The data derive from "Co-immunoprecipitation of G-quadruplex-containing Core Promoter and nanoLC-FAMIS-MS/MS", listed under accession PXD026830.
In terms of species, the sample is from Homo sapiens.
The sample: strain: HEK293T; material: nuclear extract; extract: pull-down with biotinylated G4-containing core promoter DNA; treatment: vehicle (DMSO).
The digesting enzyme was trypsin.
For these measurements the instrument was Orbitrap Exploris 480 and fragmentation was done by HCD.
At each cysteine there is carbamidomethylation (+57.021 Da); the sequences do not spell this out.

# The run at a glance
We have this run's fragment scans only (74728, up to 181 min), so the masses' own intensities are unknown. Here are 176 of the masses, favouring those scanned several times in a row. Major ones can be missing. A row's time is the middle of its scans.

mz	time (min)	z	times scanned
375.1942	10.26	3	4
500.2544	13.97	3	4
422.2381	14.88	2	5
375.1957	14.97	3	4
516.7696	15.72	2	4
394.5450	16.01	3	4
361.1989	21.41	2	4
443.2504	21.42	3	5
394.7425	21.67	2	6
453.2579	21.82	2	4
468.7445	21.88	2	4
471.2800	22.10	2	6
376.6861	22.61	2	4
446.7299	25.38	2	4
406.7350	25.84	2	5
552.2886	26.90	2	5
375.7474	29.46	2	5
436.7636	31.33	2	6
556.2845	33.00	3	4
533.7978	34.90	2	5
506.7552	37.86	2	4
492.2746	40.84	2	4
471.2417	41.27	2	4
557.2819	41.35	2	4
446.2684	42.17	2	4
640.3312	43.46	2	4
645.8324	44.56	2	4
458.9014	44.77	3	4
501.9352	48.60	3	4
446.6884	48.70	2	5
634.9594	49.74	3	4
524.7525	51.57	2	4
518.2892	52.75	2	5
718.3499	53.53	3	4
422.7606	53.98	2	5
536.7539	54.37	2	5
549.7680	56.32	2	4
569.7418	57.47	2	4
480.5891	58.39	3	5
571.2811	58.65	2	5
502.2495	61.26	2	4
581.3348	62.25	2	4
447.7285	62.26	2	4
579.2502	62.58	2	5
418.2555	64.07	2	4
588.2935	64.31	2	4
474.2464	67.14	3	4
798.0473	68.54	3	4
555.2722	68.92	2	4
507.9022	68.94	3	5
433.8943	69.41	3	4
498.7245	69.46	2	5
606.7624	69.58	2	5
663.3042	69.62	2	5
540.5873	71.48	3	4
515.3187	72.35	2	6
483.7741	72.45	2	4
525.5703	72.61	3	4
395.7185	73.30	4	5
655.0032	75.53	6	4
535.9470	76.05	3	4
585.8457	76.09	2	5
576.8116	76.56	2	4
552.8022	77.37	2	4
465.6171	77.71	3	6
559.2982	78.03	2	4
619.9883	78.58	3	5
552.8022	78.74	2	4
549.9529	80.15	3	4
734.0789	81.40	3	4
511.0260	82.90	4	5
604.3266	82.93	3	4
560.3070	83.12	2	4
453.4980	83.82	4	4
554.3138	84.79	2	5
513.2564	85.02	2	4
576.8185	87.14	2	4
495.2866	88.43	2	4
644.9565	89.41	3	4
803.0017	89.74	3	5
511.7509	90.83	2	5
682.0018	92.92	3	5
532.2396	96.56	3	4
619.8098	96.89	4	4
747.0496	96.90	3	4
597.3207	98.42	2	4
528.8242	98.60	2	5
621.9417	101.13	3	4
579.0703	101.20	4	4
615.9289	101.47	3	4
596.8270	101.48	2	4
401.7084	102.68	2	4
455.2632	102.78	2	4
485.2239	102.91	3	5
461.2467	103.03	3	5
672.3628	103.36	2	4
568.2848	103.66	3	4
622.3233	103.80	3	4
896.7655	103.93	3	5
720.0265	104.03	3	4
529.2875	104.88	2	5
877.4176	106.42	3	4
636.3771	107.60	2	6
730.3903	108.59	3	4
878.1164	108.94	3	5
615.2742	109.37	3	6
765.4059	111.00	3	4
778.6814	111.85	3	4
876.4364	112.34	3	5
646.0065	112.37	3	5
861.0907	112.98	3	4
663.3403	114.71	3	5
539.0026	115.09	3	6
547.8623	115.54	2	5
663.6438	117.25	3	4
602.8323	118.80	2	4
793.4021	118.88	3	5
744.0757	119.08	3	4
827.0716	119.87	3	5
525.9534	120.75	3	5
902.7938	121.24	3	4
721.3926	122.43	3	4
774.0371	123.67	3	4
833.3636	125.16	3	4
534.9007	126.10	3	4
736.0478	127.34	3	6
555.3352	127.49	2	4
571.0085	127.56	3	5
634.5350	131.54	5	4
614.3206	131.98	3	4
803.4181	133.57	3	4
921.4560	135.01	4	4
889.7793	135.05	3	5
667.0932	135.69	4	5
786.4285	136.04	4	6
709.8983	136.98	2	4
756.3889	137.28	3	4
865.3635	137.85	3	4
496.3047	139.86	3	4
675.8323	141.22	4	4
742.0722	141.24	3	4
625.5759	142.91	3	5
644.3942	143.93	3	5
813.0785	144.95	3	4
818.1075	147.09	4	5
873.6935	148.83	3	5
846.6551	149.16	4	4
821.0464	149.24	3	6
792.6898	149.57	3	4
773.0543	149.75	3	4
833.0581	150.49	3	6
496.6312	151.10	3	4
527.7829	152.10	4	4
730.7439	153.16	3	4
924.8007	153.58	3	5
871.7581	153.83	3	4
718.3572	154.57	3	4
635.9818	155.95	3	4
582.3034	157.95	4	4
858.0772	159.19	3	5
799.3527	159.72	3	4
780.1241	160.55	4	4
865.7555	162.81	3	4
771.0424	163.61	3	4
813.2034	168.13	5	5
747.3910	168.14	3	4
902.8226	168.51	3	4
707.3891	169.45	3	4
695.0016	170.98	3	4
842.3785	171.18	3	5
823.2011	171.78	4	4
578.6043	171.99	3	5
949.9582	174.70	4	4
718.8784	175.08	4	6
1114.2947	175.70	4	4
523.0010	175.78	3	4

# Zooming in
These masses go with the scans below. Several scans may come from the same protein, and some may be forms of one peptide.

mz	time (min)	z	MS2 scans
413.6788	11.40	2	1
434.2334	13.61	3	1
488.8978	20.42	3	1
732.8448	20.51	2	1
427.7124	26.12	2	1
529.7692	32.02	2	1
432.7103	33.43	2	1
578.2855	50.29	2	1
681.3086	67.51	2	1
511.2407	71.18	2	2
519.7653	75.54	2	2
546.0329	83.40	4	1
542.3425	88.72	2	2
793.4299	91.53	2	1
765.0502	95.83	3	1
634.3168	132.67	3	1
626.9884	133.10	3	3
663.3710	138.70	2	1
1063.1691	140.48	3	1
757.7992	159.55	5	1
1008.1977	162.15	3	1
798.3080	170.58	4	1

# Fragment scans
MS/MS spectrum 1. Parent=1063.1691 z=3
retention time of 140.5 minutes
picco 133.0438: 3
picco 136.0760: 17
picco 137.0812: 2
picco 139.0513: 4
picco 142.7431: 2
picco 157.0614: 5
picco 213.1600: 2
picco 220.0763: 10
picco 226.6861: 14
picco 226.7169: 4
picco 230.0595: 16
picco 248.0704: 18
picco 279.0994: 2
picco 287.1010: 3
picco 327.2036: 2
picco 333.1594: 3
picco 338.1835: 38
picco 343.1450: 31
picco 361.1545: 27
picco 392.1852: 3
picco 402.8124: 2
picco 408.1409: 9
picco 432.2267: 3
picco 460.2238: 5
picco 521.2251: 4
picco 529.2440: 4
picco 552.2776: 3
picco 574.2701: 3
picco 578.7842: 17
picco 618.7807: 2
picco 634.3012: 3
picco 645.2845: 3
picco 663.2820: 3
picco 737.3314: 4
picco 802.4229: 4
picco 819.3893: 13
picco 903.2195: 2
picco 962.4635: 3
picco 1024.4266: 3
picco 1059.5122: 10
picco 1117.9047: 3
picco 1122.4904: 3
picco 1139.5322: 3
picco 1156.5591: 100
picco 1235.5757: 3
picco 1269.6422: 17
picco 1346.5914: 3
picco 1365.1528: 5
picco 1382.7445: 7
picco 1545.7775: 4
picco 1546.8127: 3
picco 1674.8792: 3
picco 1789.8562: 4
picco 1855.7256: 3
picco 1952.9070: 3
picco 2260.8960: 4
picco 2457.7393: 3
Peaks accounted for:
- 338.1835: y2 +YR
- 552.2776: y4 +VD
- 802.4229: y6 +HI
- 1059.5122: y8 +PC
- 1156.5591: y9 +P
- 578.7842: y9^2
- 1269.6422: y10 +L
- 1789.8562: y14
- 248.0704: b2 +CS
- 361.1545: b3 +I
- 460.2238: b4 +V
- 574.2701: b5 +N
- 737.3314: b6 +Y
- 1122.4904: b10
- 1235.5757: b11 +L
- 1139.5322: y9-NH3
- 230.0595: b2-H2O
- 343.1450: b3-H2O
- 133.0438: a1
- 220.0763: a2
- 333.1594: a3
- 432.2267: a4
- 213.1600: internal-IV
- 279.0994: internal-YD
- 287.1010: internal-NGD
- 327.2036: internal-IVN
- 392.1852: internal-LYD
- 408.1409: internal-YDE
- 521.2251: internal-LYDE
- 136.0760: immonium Y
- 137.0812: immonium Y isotope
ID: CSIVNYNGDVLYDEYILPPCHIVDYR
Confidence: near certain
Competing matches: none close

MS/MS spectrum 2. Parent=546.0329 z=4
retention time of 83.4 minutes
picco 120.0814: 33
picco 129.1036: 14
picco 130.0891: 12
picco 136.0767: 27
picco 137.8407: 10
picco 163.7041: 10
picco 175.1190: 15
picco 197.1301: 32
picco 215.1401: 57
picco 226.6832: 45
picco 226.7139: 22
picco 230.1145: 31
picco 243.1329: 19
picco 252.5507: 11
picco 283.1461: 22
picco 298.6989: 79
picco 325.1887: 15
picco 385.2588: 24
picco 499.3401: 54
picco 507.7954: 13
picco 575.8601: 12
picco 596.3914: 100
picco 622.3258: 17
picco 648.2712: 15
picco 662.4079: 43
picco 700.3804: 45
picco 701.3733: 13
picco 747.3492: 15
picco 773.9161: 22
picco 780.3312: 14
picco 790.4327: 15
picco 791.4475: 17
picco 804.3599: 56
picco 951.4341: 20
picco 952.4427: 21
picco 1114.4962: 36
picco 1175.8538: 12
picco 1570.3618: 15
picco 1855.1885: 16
Peaks accounted for:
- 175.1190: y1 +R
- 499.3401: y4 +PVK
- 596.3914: y5 +P
- 298.6989: y5^2
- 507.7954: y8^2 +RFD
- 622.3258: y10^2 +ND
- 700.3804: y12^2 +GV
- 773.9161: y13^2 +F
- 243.1329: b2 +EL
- 385.2588: y3-NH3
- 215.1401: a2
- 197.1301: internal-PV
- 230.1145: internal-TQ
- 120.0814: immonium F
- 136.0767: immonium Y
ID: ELTQYFGVNDRFDPPVKR
Confidence: very likely
Competing matches: none close

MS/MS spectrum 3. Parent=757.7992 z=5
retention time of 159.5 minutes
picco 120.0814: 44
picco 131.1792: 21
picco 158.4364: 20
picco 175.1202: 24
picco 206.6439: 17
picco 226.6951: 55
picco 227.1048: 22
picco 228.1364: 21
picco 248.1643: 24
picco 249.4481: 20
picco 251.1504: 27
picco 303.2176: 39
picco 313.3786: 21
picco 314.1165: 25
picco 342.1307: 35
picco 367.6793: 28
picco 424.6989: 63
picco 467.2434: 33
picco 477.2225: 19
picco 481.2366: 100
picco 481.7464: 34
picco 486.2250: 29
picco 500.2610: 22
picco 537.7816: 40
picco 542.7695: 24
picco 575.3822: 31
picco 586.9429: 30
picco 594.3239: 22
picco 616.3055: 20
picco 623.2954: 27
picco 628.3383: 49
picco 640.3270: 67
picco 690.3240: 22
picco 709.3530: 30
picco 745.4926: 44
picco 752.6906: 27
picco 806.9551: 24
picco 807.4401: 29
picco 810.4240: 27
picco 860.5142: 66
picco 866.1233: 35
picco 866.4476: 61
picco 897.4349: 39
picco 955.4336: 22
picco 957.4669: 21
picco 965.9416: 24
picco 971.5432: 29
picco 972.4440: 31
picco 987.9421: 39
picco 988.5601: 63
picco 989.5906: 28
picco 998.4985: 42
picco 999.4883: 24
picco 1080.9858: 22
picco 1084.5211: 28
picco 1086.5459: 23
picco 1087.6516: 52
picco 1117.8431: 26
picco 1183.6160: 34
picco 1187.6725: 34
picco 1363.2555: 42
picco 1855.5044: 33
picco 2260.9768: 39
Peaks accounted for:
- 175.1202: y1 +R
- 303.2176: y2 +K
- 709.3530: y6
- 810.4240: y7 +T
- 897.4349: y8 +S
- 998.4985: y9 +T
- 866.1233: y23^3
- 251.1504: b2 +IH
- 367.6793: b6^2
- 424.6989: b7^2 +N
- 481.2366: b8^2 +I
- 537.7816: b9^2 +I
- 594.3239: b10^2 +I
- 1086.5459: b19-H2O^2
- 342.1307: internal-PED
- 120.0814: immonium F
ID: IHCSVHNIIIPEDFSIADKIQQILTSTGFSDKR selected as M+2
Confidence: very likely
Competing matches: none close

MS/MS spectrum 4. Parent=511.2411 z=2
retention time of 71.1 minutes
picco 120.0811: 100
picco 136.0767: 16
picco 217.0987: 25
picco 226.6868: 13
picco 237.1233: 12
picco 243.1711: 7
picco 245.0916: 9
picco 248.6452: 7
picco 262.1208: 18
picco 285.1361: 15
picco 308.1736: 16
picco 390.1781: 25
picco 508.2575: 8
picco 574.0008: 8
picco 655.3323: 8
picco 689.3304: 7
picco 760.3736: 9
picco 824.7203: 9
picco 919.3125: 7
Peaks accounted for:
- 390.1781: y3 +HFS
- 689.3304: y6 +EGI
- 760.3736: y7 +A
- 262.1208: b2 +FN
- 245.0916: b2-NH3
- 285.1361: internal-HF
- 308.1736: internal-GIH
- 120.0811: immonium F
ID: FNAEGIHFS
Confidence: likely
Competing matches: none close

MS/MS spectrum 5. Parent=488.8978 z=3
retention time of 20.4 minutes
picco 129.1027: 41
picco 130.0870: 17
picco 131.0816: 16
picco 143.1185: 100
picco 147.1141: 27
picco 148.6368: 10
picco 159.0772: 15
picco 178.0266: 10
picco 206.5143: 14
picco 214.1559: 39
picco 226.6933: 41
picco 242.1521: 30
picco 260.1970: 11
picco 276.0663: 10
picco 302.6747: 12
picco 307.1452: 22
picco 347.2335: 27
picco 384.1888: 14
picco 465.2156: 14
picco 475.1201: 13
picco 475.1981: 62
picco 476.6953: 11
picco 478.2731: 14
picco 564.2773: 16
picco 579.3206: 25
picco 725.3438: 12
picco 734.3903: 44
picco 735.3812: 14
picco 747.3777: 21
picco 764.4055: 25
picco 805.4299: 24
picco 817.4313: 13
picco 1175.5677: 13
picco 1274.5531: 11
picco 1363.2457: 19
Peaks accounted for:
- 147.1141: y1 +K
- 260.1970: y2 +L
- 347.2335: y3 +S
- 478.2731: y4 +M
- 579.3206: y5 +T
- 764.4055: y7 +NA
- 475.1981: b4
- 129.1027: y1-H2O
- 130.0870: y1-NH3
- 747.3777: y7-NH3
ID: KADCPENATMSLK
Confidence: near certain
Competing matches: none close

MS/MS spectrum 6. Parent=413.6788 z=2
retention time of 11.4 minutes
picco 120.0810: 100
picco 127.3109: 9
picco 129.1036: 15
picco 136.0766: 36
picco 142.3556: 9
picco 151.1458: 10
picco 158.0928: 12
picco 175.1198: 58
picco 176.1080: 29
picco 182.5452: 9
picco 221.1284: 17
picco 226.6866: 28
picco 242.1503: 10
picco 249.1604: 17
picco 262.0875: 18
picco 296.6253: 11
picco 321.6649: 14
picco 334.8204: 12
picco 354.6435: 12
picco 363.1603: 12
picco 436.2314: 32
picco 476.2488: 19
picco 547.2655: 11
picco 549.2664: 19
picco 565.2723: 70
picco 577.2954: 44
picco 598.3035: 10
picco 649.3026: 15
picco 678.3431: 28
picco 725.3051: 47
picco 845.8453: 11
Peaks accounted for:
- 175.1198: y1 +R
- 436.2314: y4 +GGF
- 565.2723: y5 +E
- 725.3051: y6 +C
- 363.1603: y6^2
- 262.0875: b2 +TC
- 158.0928: y1-NH3
- 547.2655: y5-H2O
- 354.6435: y6-NH3^2
- 120.0810: immonium F
ID: TCEGGFR
Confidence: very likely
Competing matches: none close

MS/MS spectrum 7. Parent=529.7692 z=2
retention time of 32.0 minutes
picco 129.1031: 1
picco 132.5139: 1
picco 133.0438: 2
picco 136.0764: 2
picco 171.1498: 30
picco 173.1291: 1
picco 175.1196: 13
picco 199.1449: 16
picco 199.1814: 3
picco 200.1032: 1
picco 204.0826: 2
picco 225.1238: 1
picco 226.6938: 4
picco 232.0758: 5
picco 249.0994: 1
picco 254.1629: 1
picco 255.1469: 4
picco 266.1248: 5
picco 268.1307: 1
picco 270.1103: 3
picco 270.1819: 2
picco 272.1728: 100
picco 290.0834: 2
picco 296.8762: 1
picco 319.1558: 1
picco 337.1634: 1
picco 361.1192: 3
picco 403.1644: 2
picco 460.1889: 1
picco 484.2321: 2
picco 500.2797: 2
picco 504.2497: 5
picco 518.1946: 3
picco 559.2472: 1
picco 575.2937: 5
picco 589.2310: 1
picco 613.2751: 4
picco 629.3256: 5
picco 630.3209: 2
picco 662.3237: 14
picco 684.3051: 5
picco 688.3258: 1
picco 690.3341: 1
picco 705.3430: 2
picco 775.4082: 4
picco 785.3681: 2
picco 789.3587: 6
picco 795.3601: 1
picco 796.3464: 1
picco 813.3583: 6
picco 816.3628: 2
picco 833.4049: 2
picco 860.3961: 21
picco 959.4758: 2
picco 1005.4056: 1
Peaks accounted for:
- 175.1196: y1 +R
- 272.1728: y2 +P
- 500.2797: y4 +LD
- 629.3256: y5 +E
- 789.3587: y6 +C
- 860.3961: y7 +A
- 199.1449: b2 +VV
- 270.1819: b3 +A
- 254.1629: y2-H2O
- 255.1469: y2-NH3
- 171.1498: a2
- 204.0826: internal-AC-CO
- 232.0758: internal-AC
- 290.0834: internal-CE
- 361.1192: internal-ACE
- 403.1644: internal-CEL
- 460.1889: internal-VACE
- 518.1946: internal-CELD
- 133.0438: immonium C(cam)
ID: VVACELDPR
Confidence: near certain
Competing matches: none close
Apparently also in the isolation window: HQAFEAELSANQSR (3+), giving b2 266.1248, b3 337.1634, b4 484.2321, y5 575.2937, b5 613.2751, y6 662.3237, y7 775.4082, b7 813.3583

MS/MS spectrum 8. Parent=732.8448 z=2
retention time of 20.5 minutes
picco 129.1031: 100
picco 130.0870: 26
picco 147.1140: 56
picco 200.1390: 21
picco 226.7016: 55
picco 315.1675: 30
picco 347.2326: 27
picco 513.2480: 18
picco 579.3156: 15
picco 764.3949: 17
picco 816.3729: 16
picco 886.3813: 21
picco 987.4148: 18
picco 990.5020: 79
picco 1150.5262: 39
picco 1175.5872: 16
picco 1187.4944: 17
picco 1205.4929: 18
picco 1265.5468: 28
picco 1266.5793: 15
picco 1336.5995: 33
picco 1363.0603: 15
The same neutral mass as scan 5, in a different charge state and at about the same time. Recurring here: scan 5's y1, y3, y5 and y7.
Peaks accounted for:
- 147.1140: y1 +K
- 347.2326: y3 +SL
- 579.3156: y5 +TM
- 764.3949: y7 +NA
- 990.5020: y9 +PE
- 1150.5262: y10 +C
- 1265.5468: y11 +D
- 1336.5995: y12 +A
- 200.1390: b2 +KA
- 315.1675: b3 +D
- 886.3813: b8
- 987.4148: b9 +T
- 1205.4929: b11 +MS
- 129.1031: y1-H2O
- 130.0870: y1-NH3
- 1187.4944: b11-H2O
ID: KADCPENATMSLK
Confidence: near certain
Competing matches: none close

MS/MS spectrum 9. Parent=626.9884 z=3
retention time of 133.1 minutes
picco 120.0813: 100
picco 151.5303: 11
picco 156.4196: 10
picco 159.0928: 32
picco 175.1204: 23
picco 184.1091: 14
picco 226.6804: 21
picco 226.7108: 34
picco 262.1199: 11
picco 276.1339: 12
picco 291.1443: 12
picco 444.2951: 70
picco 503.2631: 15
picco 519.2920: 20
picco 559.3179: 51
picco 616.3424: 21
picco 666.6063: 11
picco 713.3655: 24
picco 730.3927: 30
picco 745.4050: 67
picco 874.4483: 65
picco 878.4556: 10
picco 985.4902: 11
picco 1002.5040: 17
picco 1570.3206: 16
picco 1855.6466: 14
Peaks accounted for:
- 175.1204: y1 +R
- 444.2951: y4 +GLV
- 559.3179: y5 +D
- 745.4050: y6 +W
- 874.4483: y7 +E
- 1002.5040: y8 +Q
- 503.2631: b5
- 616.3424: b6 +I
- 730.3927: b7 +N
- 985.4902: y8-NH3
- 291.1443: b3-H2O
- 713.3655: b7-NH3
- 184.1091: a2
- 262.1199: internal-NF
- 276.1339: internal-FQ
- 519.2920: internal-PPPIN
- 120.0813: immonium F
- 159.0928: immonium W
ID: NPPPPINFQEWDGLVR
Confidence: near certain
Competing matches: none close

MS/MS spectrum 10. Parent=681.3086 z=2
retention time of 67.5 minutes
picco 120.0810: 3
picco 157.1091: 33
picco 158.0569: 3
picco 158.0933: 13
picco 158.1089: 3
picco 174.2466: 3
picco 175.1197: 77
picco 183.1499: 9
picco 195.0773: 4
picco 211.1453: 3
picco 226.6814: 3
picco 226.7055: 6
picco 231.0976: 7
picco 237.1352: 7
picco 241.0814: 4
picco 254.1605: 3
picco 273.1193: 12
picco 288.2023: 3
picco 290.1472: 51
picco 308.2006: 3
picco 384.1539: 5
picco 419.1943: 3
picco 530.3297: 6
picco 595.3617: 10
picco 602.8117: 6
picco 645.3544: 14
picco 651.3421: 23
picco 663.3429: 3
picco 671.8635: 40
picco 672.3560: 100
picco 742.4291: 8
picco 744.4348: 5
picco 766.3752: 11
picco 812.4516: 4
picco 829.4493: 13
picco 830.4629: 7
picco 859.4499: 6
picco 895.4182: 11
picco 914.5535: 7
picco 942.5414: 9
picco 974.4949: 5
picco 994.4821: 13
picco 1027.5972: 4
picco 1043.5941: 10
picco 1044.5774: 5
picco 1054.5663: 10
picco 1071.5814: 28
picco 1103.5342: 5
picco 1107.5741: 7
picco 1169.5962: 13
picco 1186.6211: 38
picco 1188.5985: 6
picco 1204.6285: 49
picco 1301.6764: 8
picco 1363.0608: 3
Peaks accounted for:
- 175.1197: y1 +R
- 288.2023: y2 +L
- 530.3297: y4 +LE
- 645.3544: y5 +D
- 744.4348: y6 +V
- 859.4499: y7 +D
- 974.4949: y8 +D
- 1103.5342: y9 +E
- 157.1091: y1-H2O
- 158.0933: y1-NH3
- 241.0814: b2-H2O
- 231.0976: a2
ID: EEEDDVDLELR
Confidence: near certain
Competing matches: none close
Apparently also in the isolation window: RPIVEFSLEDR (2+), giving b2 254.1605, y2 290.1472, b5 595.3617, b6 742.4291, y6 766.3752, y7 895.4182, b8 942.5414, y8 994.4821, b9 1071.5814, y9 1107.5741, y10 1204.6285

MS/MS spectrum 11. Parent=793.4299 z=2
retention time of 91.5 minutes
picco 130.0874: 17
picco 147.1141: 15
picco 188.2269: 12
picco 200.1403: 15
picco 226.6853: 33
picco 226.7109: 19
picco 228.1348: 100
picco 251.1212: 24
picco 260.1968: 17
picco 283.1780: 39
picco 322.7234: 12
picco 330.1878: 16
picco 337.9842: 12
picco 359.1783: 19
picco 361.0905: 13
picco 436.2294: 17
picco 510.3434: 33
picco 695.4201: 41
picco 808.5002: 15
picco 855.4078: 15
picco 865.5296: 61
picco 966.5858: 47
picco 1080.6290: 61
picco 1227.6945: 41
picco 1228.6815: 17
Peaks accounted for:
- 147.1141: y1 +K
- 260.1968: y2 +L
- 510.3434: y4 +HI
- 695.4201: y6 +GQ
- 808.5002: y7 +I
- 865.5296: y8 +G
- 966.5858: y9 +T
- 1080.6290: y10 +N
- 1227.6945: y11 +F
- 228.1348: b3 +GGL
- 359.1783: b4 +M
- 130.0874: y1-NH3
- 200.1403: a3
ID: GGLMFNTGIGQHILK
Confidence: near certain
Competing matches: none close

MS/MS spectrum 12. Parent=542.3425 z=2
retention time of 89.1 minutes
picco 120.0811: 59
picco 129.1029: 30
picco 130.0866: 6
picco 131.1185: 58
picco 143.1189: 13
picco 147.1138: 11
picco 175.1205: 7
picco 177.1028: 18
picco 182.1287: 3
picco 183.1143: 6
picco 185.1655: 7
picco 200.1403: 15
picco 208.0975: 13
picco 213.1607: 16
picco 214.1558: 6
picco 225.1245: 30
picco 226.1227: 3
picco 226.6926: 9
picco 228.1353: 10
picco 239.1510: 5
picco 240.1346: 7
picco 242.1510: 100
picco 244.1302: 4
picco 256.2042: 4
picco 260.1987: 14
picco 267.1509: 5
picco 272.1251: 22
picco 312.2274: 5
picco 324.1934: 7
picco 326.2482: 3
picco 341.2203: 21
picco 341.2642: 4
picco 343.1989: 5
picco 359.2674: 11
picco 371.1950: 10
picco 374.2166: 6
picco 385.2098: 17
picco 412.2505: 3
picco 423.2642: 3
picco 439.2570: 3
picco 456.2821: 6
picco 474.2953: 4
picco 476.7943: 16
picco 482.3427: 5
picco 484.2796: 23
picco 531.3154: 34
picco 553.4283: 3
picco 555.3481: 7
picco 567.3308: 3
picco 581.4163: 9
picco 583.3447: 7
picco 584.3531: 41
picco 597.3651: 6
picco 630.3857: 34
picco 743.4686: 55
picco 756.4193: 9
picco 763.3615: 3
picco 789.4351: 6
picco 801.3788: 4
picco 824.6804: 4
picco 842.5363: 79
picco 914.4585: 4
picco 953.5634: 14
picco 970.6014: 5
Peaks accounted for:
- 147.1138: y1 +K
- 260.1987: y2 +L
- 359.2674: y3 +V
- 474.2953: y4 +D
- 531.3154: y5 +G
- 630.3857: y6 +V
- 743.4686: y7 +L
- 842.5363: y8 +V
- 970.6014: y9 +Q
- 242.1510: b2 +LQ
- 341.2203: b3 +V
- 129.1029: y1-H2O
- 130.0866: y1-NH3
- 456.2821: y4-H2O
- 953.5634: y9-NH3
- 476.7943: y9-H2O^2
- 225.1245: b2-NH3
- 324.1934: b3-NH3
- 214.1558: a2
- 185.1655: internal-VL-CO
- 200.1403: internal-QV-CO
- 213.1607: internal-VL
- 228.1353: internal-QV
- 272.1251: internal-VGD
- 312.2274: internal-VLV
- 371.1950: internal-VGDV
- 385.2098: internal-LVGD
ID: LQVLVGDVLK
Confidence: near certain
Competing matches: none close

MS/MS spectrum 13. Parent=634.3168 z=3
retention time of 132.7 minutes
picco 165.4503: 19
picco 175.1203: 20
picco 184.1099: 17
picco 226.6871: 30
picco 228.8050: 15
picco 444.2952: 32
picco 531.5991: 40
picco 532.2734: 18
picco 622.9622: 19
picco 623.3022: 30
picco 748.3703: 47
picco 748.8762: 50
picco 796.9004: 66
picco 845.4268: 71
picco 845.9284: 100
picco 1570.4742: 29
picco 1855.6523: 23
Peaks accounted for:
- 175.1203: y1 +R
- 444.2952: y4 +GLV
- 748.3703: y12^2
- 796.9004: y13^2 +P
- 531.5991: y13^3
- 845.4268: y14^2 +P
- 184.1099: a2
- 748.8762: y12^2 isotope
- 845.9284: y14^2 isotope
ID: NPPPPINFQEWDGLVR plus a sodium ion in place of a proton (+21.982 Da), site not determined
Confidence: toss-up
Competing matches: none close

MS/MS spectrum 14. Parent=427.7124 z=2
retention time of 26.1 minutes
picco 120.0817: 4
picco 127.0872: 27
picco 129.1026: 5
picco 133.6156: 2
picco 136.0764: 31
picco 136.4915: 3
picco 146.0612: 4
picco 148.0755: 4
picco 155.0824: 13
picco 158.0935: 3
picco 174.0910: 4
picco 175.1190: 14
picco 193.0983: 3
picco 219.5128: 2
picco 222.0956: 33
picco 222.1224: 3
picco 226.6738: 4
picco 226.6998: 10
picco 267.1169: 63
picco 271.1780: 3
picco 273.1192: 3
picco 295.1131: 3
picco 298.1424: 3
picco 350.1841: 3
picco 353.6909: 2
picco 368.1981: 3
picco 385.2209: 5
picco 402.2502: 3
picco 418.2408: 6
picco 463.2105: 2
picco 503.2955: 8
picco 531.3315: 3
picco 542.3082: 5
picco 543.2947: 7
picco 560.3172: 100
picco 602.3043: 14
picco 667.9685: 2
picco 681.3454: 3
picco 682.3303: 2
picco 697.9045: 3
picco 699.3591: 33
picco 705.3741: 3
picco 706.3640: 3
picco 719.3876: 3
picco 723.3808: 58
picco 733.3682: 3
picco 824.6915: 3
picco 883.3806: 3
Peaks accounted for:
- 175.1190: y1 +R
- 402.2502: y3 +VQ
- 503.2955: y4 +T
- 560.3172: y5 +G
- 723.3808: y6 +Y
- 295.1131: b2 +MY
- 158.0935: y1-NH3
- 385.2209: y3-NH3
- 542.3082: y5-H2O
- 543.2947: y5-NH3
- 705.3741: y6-H2O
- 267.1169: a2
- 136.0764: immonium Y
ID: MYGTVQR
Confidence: near certain
Competing matches: none close

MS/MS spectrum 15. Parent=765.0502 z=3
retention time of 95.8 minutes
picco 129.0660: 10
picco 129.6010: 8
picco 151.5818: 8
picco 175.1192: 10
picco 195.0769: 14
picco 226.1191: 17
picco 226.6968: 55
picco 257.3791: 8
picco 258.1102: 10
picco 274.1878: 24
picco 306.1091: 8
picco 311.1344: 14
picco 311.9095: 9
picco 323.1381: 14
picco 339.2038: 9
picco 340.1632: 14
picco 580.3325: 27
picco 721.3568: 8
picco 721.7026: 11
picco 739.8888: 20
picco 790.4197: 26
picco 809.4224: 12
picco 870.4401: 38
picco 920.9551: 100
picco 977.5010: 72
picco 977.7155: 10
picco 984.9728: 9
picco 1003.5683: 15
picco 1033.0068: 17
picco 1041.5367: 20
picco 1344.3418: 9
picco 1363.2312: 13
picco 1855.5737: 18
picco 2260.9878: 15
Peaks accounted for:
- 175.1192: y1 +R
- 274.1878: y2 +V
- 1003.5683: y8
- 580.3325: y9^2 +R
- 739.8888: y12^2 +GFD
- 790.4197: y13^2 +T
- 870.4401: y14^2 +C
- 920.9551: y15^2 +T
- 977.5010: y16^2 +I
- 1041.5367: y17^2 +Q
- 340.1632: b3 +NPQ
- 1033.0068: y17-NH3^2
- 195.0769: b2-NH3
- 323.1381: b3-NH3
- 226.1191: internal-PQ
- 339.2038: internal-PQI
ID: NPQITCTGFDRPNLYLEVR
Confidence: near certain
Competing matches: none close

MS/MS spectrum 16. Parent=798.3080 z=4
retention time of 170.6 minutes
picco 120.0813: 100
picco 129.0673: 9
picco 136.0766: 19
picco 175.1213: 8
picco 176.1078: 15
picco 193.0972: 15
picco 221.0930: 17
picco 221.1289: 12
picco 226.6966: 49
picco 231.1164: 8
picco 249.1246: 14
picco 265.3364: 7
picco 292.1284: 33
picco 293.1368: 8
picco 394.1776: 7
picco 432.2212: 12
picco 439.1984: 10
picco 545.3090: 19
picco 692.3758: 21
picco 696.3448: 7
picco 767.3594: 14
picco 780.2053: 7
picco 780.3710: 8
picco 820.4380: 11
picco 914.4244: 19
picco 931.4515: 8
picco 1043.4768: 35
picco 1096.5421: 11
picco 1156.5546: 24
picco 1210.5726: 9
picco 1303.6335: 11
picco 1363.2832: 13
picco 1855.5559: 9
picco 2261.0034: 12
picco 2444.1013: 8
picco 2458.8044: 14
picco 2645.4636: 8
Peaks accounted for: no ion series assigned
ID: no reliable match
A peptide near this m/z would explain some peaks: GYAFIEFASFEDAK (2+), giving b2 221.0930, b3 292.1284, b4 439.1984, y7 767.3594, y8 914.4244, y10 1156.5546

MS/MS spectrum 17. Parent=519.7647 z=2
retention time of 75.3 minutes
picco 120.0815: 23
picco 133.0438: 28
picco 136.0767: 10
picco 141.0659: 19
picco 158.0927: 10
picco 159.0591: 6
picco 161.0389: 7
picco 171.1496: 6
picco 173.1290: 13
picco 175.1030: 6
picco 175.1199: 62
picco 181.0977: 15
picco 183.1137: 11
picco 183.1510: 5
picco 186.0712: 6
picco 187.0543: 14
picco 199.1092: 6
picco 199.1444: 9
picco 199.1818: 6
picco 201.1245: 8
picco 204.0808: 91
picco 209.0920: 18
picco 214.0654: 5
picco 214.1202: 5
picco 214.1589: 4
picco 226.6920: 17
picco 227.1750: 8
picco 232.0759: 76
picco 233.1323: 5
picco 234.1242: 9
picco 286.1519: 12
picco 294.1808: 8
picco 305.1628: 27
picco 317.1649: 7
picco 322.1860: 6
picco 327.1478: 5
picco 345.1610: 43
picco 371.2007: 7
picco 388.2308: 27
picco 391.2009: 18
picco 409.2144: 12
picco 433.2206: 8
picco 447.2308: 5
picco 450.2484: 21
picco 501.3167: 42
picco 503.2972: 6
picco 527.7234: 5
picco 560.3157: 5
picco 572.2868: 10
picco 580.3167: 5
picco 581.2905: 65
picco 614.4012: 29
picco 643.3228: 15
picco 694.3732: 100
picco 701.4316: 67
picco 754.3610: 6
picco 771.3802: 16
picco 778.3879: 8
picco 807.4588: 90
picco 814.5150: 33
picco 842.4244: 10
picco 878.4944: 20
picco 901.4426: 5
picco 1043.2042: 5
Peaks accounted for:
- 175.1199: y1 +R
- 450.2484: y3 +FQ
- 581.2905: y4 +M
- 694.3732: y5 +L
- 807.4588: y6 +I
- 878.4944: y7 +A
- 232.0759: b2 +CA
- 345.1610: b3 +I
- 158.0927: y1-NH3
- 286.1519: y2-NH3
- 433.2206: y3-NH3
- 214.0654: b2-H2O
- 327.1478: b3-H2O
- 133.0438: a1
- 204.0808: a2
- 317.1649: a3
- 199.1818: internal-IL-CO
- 227.1750: internal-IL
- 120.0815: immonium F
ID: CAILMFQR
Confidence: near certain
Competing matches: none close
Apparently also in the isolation window: VSTTLNVAQAYYAR (3+), giving y4 572.2868, y5 643.3228, y6 771.3802, y7 842.4244

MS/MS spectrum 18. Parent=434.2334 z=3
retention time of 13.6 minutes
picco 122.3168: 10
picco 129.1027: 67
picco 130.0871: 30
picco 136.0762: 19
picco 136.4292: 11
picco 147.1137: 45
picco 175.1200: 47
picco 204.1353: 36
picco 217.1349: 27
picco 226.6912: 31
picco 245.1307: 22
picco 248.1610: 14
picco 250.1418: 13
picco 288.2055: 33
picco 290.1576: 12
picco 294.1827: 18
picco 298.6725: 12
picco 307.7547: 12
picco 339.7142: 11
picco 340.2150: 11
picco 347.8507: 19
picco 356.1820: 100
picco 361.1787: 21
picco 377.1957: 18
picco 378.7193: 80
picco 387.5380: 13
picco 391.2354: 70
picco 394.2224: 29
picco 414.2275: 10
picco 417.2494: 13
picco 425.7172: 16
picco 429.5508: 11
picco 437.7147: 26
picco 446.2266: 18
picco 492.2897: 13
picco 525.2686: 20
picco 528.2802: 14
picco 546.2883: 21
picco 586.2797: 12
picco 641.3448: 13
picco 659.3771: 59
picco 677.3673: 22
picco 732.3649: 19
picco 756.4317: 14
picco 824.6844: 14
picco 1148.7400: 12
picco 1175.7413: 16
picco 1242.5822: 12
Peaks accounted for:
- 147.1137: y1 +K
- 294.1827: y2 +F
- 391.2354: y3 +P
- 492.2897: y4 +T
- 677.3673: y6 +NA
- 394.2224: b3 +KQH
- 525.2686: b4 +M
- 129.1027: y1-H2O
- 130.0871: y1-NH3
- 546.2883: y5-NH3
- 377.1957: b3-NH3
- 361.1787: b6-NH3^2
ID: KQHMVNATPFK
Confidence: near certain
Competing matches: none close

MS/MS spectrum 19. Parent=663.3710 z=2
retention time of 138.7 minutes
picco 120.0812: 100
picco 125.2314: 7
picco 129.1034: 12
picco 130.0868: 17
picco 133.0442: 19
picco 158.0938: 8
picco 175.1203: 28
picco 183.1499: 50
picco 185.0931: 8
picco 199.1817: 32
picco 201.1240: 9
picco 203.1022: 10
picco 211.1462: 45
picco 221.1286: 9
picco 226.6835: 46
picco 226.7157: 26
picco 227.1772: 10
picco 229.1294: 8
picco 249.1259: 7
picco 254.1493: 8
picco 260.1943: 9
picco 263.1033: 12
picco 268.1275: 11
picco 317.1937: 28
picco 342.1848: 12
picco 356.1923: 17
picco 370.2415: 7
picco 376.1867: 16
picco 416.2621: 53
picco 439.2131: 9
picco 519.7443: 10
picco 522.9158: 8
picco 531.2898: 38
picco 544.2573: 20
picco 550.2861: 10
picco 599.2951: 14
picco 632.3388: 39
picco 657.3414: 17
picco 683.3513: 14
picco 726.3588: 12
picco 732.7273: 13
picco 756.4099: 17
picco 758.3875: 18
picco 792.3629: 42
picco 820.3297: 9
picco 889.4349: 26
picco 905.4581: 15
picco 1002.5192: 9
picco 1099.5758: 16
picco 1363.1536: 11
Peaks accounted for:
- 356.1923: y3 +HLS
- 544.2573: y5 +GM
- 657.3414: y6 +I
- 758.3875: y7 +T
- 889.4349: y8 +M
- 1002.5192: y9 +L
- 1099.5758: y10 +P
- 550.2861: y10^2
- 227.1772: b2 +IL
- 201.1240: y2-H2O
- 199.1817: a2
ID: ILPLMTIGMHLS
Confidence: near certain
Competing matches: none close

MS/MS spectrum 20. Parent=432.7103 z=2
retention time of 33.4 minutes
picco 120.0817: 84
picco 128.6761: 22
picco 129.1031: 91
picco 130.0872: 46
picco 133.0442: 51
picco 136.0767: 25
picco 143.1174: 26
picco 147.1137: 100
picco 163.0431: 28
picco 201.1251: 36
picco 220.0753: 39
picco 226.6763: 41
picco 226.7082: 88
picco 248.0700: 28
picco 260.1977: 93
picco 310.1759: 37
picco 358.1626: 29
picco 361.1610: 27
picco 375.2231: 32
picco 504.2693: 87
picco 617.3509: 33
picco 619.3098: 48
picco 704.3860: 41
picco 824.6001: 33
Peaks accounted for:
- 147.1137: y1 +K
- 260.1977: y2 +L
- 375.2231: y3 +D
- 504.2693: y4 +E
- 617.3509: y5 +L
- 704.3860: y6 +S
- 248.0700: b2 +CS
- 361.1610: b3 +L
- 129.1031: y1-H2O
- 130.0872: y1-NH3
- 133.0442: a1
- 220.0753: a2
- 201.1251: internal-SL
- 358.1626: internal-LED
ID: CSLEDLK
Confidence: near certain
Competing matches: none close

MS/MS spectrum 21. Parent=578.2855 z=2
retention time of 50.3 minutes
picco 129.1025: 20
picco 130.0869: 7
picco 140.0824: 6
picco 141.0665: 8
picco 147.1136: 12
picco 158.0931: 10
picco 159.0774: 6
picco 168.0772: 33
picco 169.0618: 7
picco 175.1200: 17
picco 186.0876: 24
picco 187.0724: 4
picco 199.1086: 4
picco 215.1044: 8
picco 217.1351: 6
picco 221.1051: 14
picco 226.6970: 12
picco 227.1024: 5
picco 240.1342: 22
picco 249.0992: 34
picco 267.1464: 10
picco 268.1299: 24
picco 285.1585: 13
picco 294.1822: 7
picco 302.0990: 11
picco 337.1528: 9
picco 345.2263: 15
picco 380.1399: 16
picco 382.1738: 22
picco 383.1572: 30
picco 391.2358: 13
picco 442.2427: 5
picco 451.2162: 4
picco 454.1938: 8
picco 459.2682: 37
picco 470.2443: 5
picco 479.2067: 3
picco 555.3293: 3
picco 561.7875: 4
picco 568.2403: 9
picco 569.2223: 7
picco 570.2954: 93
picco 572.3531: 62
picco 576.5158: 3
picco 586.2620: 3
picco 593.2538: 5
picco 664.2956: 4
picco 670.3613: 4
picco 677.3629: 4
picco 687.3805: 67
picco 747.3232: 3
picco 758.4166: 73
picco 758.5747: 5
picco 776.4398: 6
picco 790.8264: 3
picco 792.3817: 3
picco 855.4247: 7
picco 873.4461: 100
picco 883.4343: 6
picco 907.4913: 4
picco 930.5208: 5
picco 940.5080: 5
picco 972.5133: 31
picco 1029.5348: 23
Compared with scan 18, this peptide measures about 145.12 Da lighter. Shared peaks include scan 18's y1, y2, y3 and y6. Shifted by that mass: scan 18's b3 to 249.0992 (b2 here), b4 to 380.1399 (b3 here).
Peaks accounted for:
- 147.1136: y1 +K
- 294.1822: y2 +F
- 391.2358: y3 +P
- 677.3629: y6 +NAT
- 776.4398: y7 +V
- 249.0992: b2 +(pyro)-QH
- 380.1399: b3 +M
- 479.2067: b4 +V
- 593.2538: b5 +N
- 664.2956: b6 +A
- 129.1025: y1-H2O
- 130.0869: y1-NH3
- 758.4166: y7-H2O
- 747.3232: b7-H2O
- 221.1051: a2
- 451.2162: a4
ID: (pyro)-QHMVNATPFK
Confidence: near certain
Competing matches: none close

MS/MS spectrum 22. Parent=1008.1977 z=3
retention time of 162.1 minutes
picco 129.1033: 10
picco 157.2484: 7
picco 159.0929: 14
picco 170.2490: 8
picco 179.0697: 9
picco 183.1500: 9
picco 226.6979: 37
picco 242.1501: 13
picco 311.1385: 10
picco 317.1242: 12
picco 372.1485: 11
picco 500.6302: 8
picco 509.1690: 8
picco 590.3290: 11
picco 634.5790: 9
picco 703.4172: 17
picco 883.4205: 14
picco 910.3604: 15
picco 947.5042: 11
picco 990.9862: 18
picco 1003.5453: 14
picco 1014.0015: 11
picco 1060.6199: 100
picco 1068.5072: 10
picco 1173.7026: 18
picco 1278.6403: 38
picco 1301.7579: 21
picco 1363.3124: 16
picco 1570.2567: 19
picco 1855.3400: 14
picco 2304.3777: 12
Peaks accounted for:
- 590.3290: y5
- 703.4172: y6 +I
- 1060.6199: y9 +PFI
- 1173.7026: y10 +L
- 1301.7579: y11 +Q
- 372.1485: b3 +QNE
- 910.3604: b8-NH3
ID: QNEQQNQGPPALNSTIQLPFIIINTSR selected as M+1
Confidence: toss-up
Competing matches: none close

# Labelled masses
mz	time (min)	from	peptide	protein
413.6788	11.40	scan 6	TCEGGFR	CFH
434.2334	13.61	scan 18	KQHMVNATPFK	ISG20L2
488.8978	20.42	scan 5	KADCPENATMSLK	ISG20L2
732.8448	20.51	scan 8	KADCPENATMSLK	ISG20L2
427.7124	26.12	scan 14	MYGTVQR	NEB (or a close relative)
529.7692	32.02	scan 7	VVACELDPR	DIMT1
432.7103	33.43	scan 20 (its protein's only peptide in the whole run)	CSLEDLK	TFDP2 (rests on one peptide)
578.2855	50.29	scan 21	(pyro)-QHMVNATPFK	ISG20L2
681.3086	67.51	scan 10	EEEDDVDLELR	XAB2
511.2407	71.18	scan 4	FNAEGIHFS (uncertain)	DIMT1, if the peptide is right
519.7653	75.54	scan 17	CAILMFQR	DIMT1
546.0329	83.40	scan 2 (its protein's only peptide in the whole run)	ELTQYFGVNDRFDPPVKR	FAM204A (rests on one peptide)
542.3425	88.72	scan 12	LQVLVGDVLK	DIMT1
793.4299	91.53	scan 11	GGLMFNTGIGQHILK	DIMT1
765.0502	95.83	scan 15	NPQITCTGFDRPNLYLEVR	WRN
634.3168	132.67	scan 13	NPPPPINFQEWDGLVR with a sodium ion in place of a proton (+21.982 Da) (unlocalised) (only a guess)	DIMT1, if the peptide is right
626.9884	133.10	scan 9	NPPPPINFQEWDGLVR	DIMT1
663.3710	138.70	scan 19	ILPLMTIGMHLS	WRN
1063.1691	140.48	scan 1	CSIVNYNGDVLYDEYILPPCHIVDYR	ISG20L2
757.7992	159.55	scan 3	IHCSVHNIIIPEDFSIADKIQQILTSTGFSDKR selected as M+2	DIMT1
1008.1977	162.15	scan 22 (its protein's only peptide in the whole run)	QNEQQNQGPPALNSTIQLPFIIINTSR selected as M+1 (uncertain)	TFDP2, if the peptide is right (rests on one peptide)
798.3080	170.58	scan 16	unlabelled	-

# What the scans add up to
- Scans 1, 5, 8, 18 and 21: 4 peptides of Interferon-stimulated 20 kDa exonuclease-like 2 (ISG20L2, Q9H9L3). These scans cover residues 201-226, 234-244 and 292-304 of its 353 residues.
- Scans 3, 7, 9, 11, 12 and 17: 6 peptides of Dimethyladenosine transferase (DIMT1, Q9UNQ2). These scans cover residues 26-40, 81-89, 107-116, 150-157, 213-228 and 257-289 of its 313 residues. Scans 4 and 13 may belong here too.
- Scans 15 and 19: 2 peptides of Bifunctional 3'-5' exonuclease/ATP-dependent helicase WRN (WRN, Q14191). These scans cover residues 722-740 and 1281-1292 of its 1432 residues.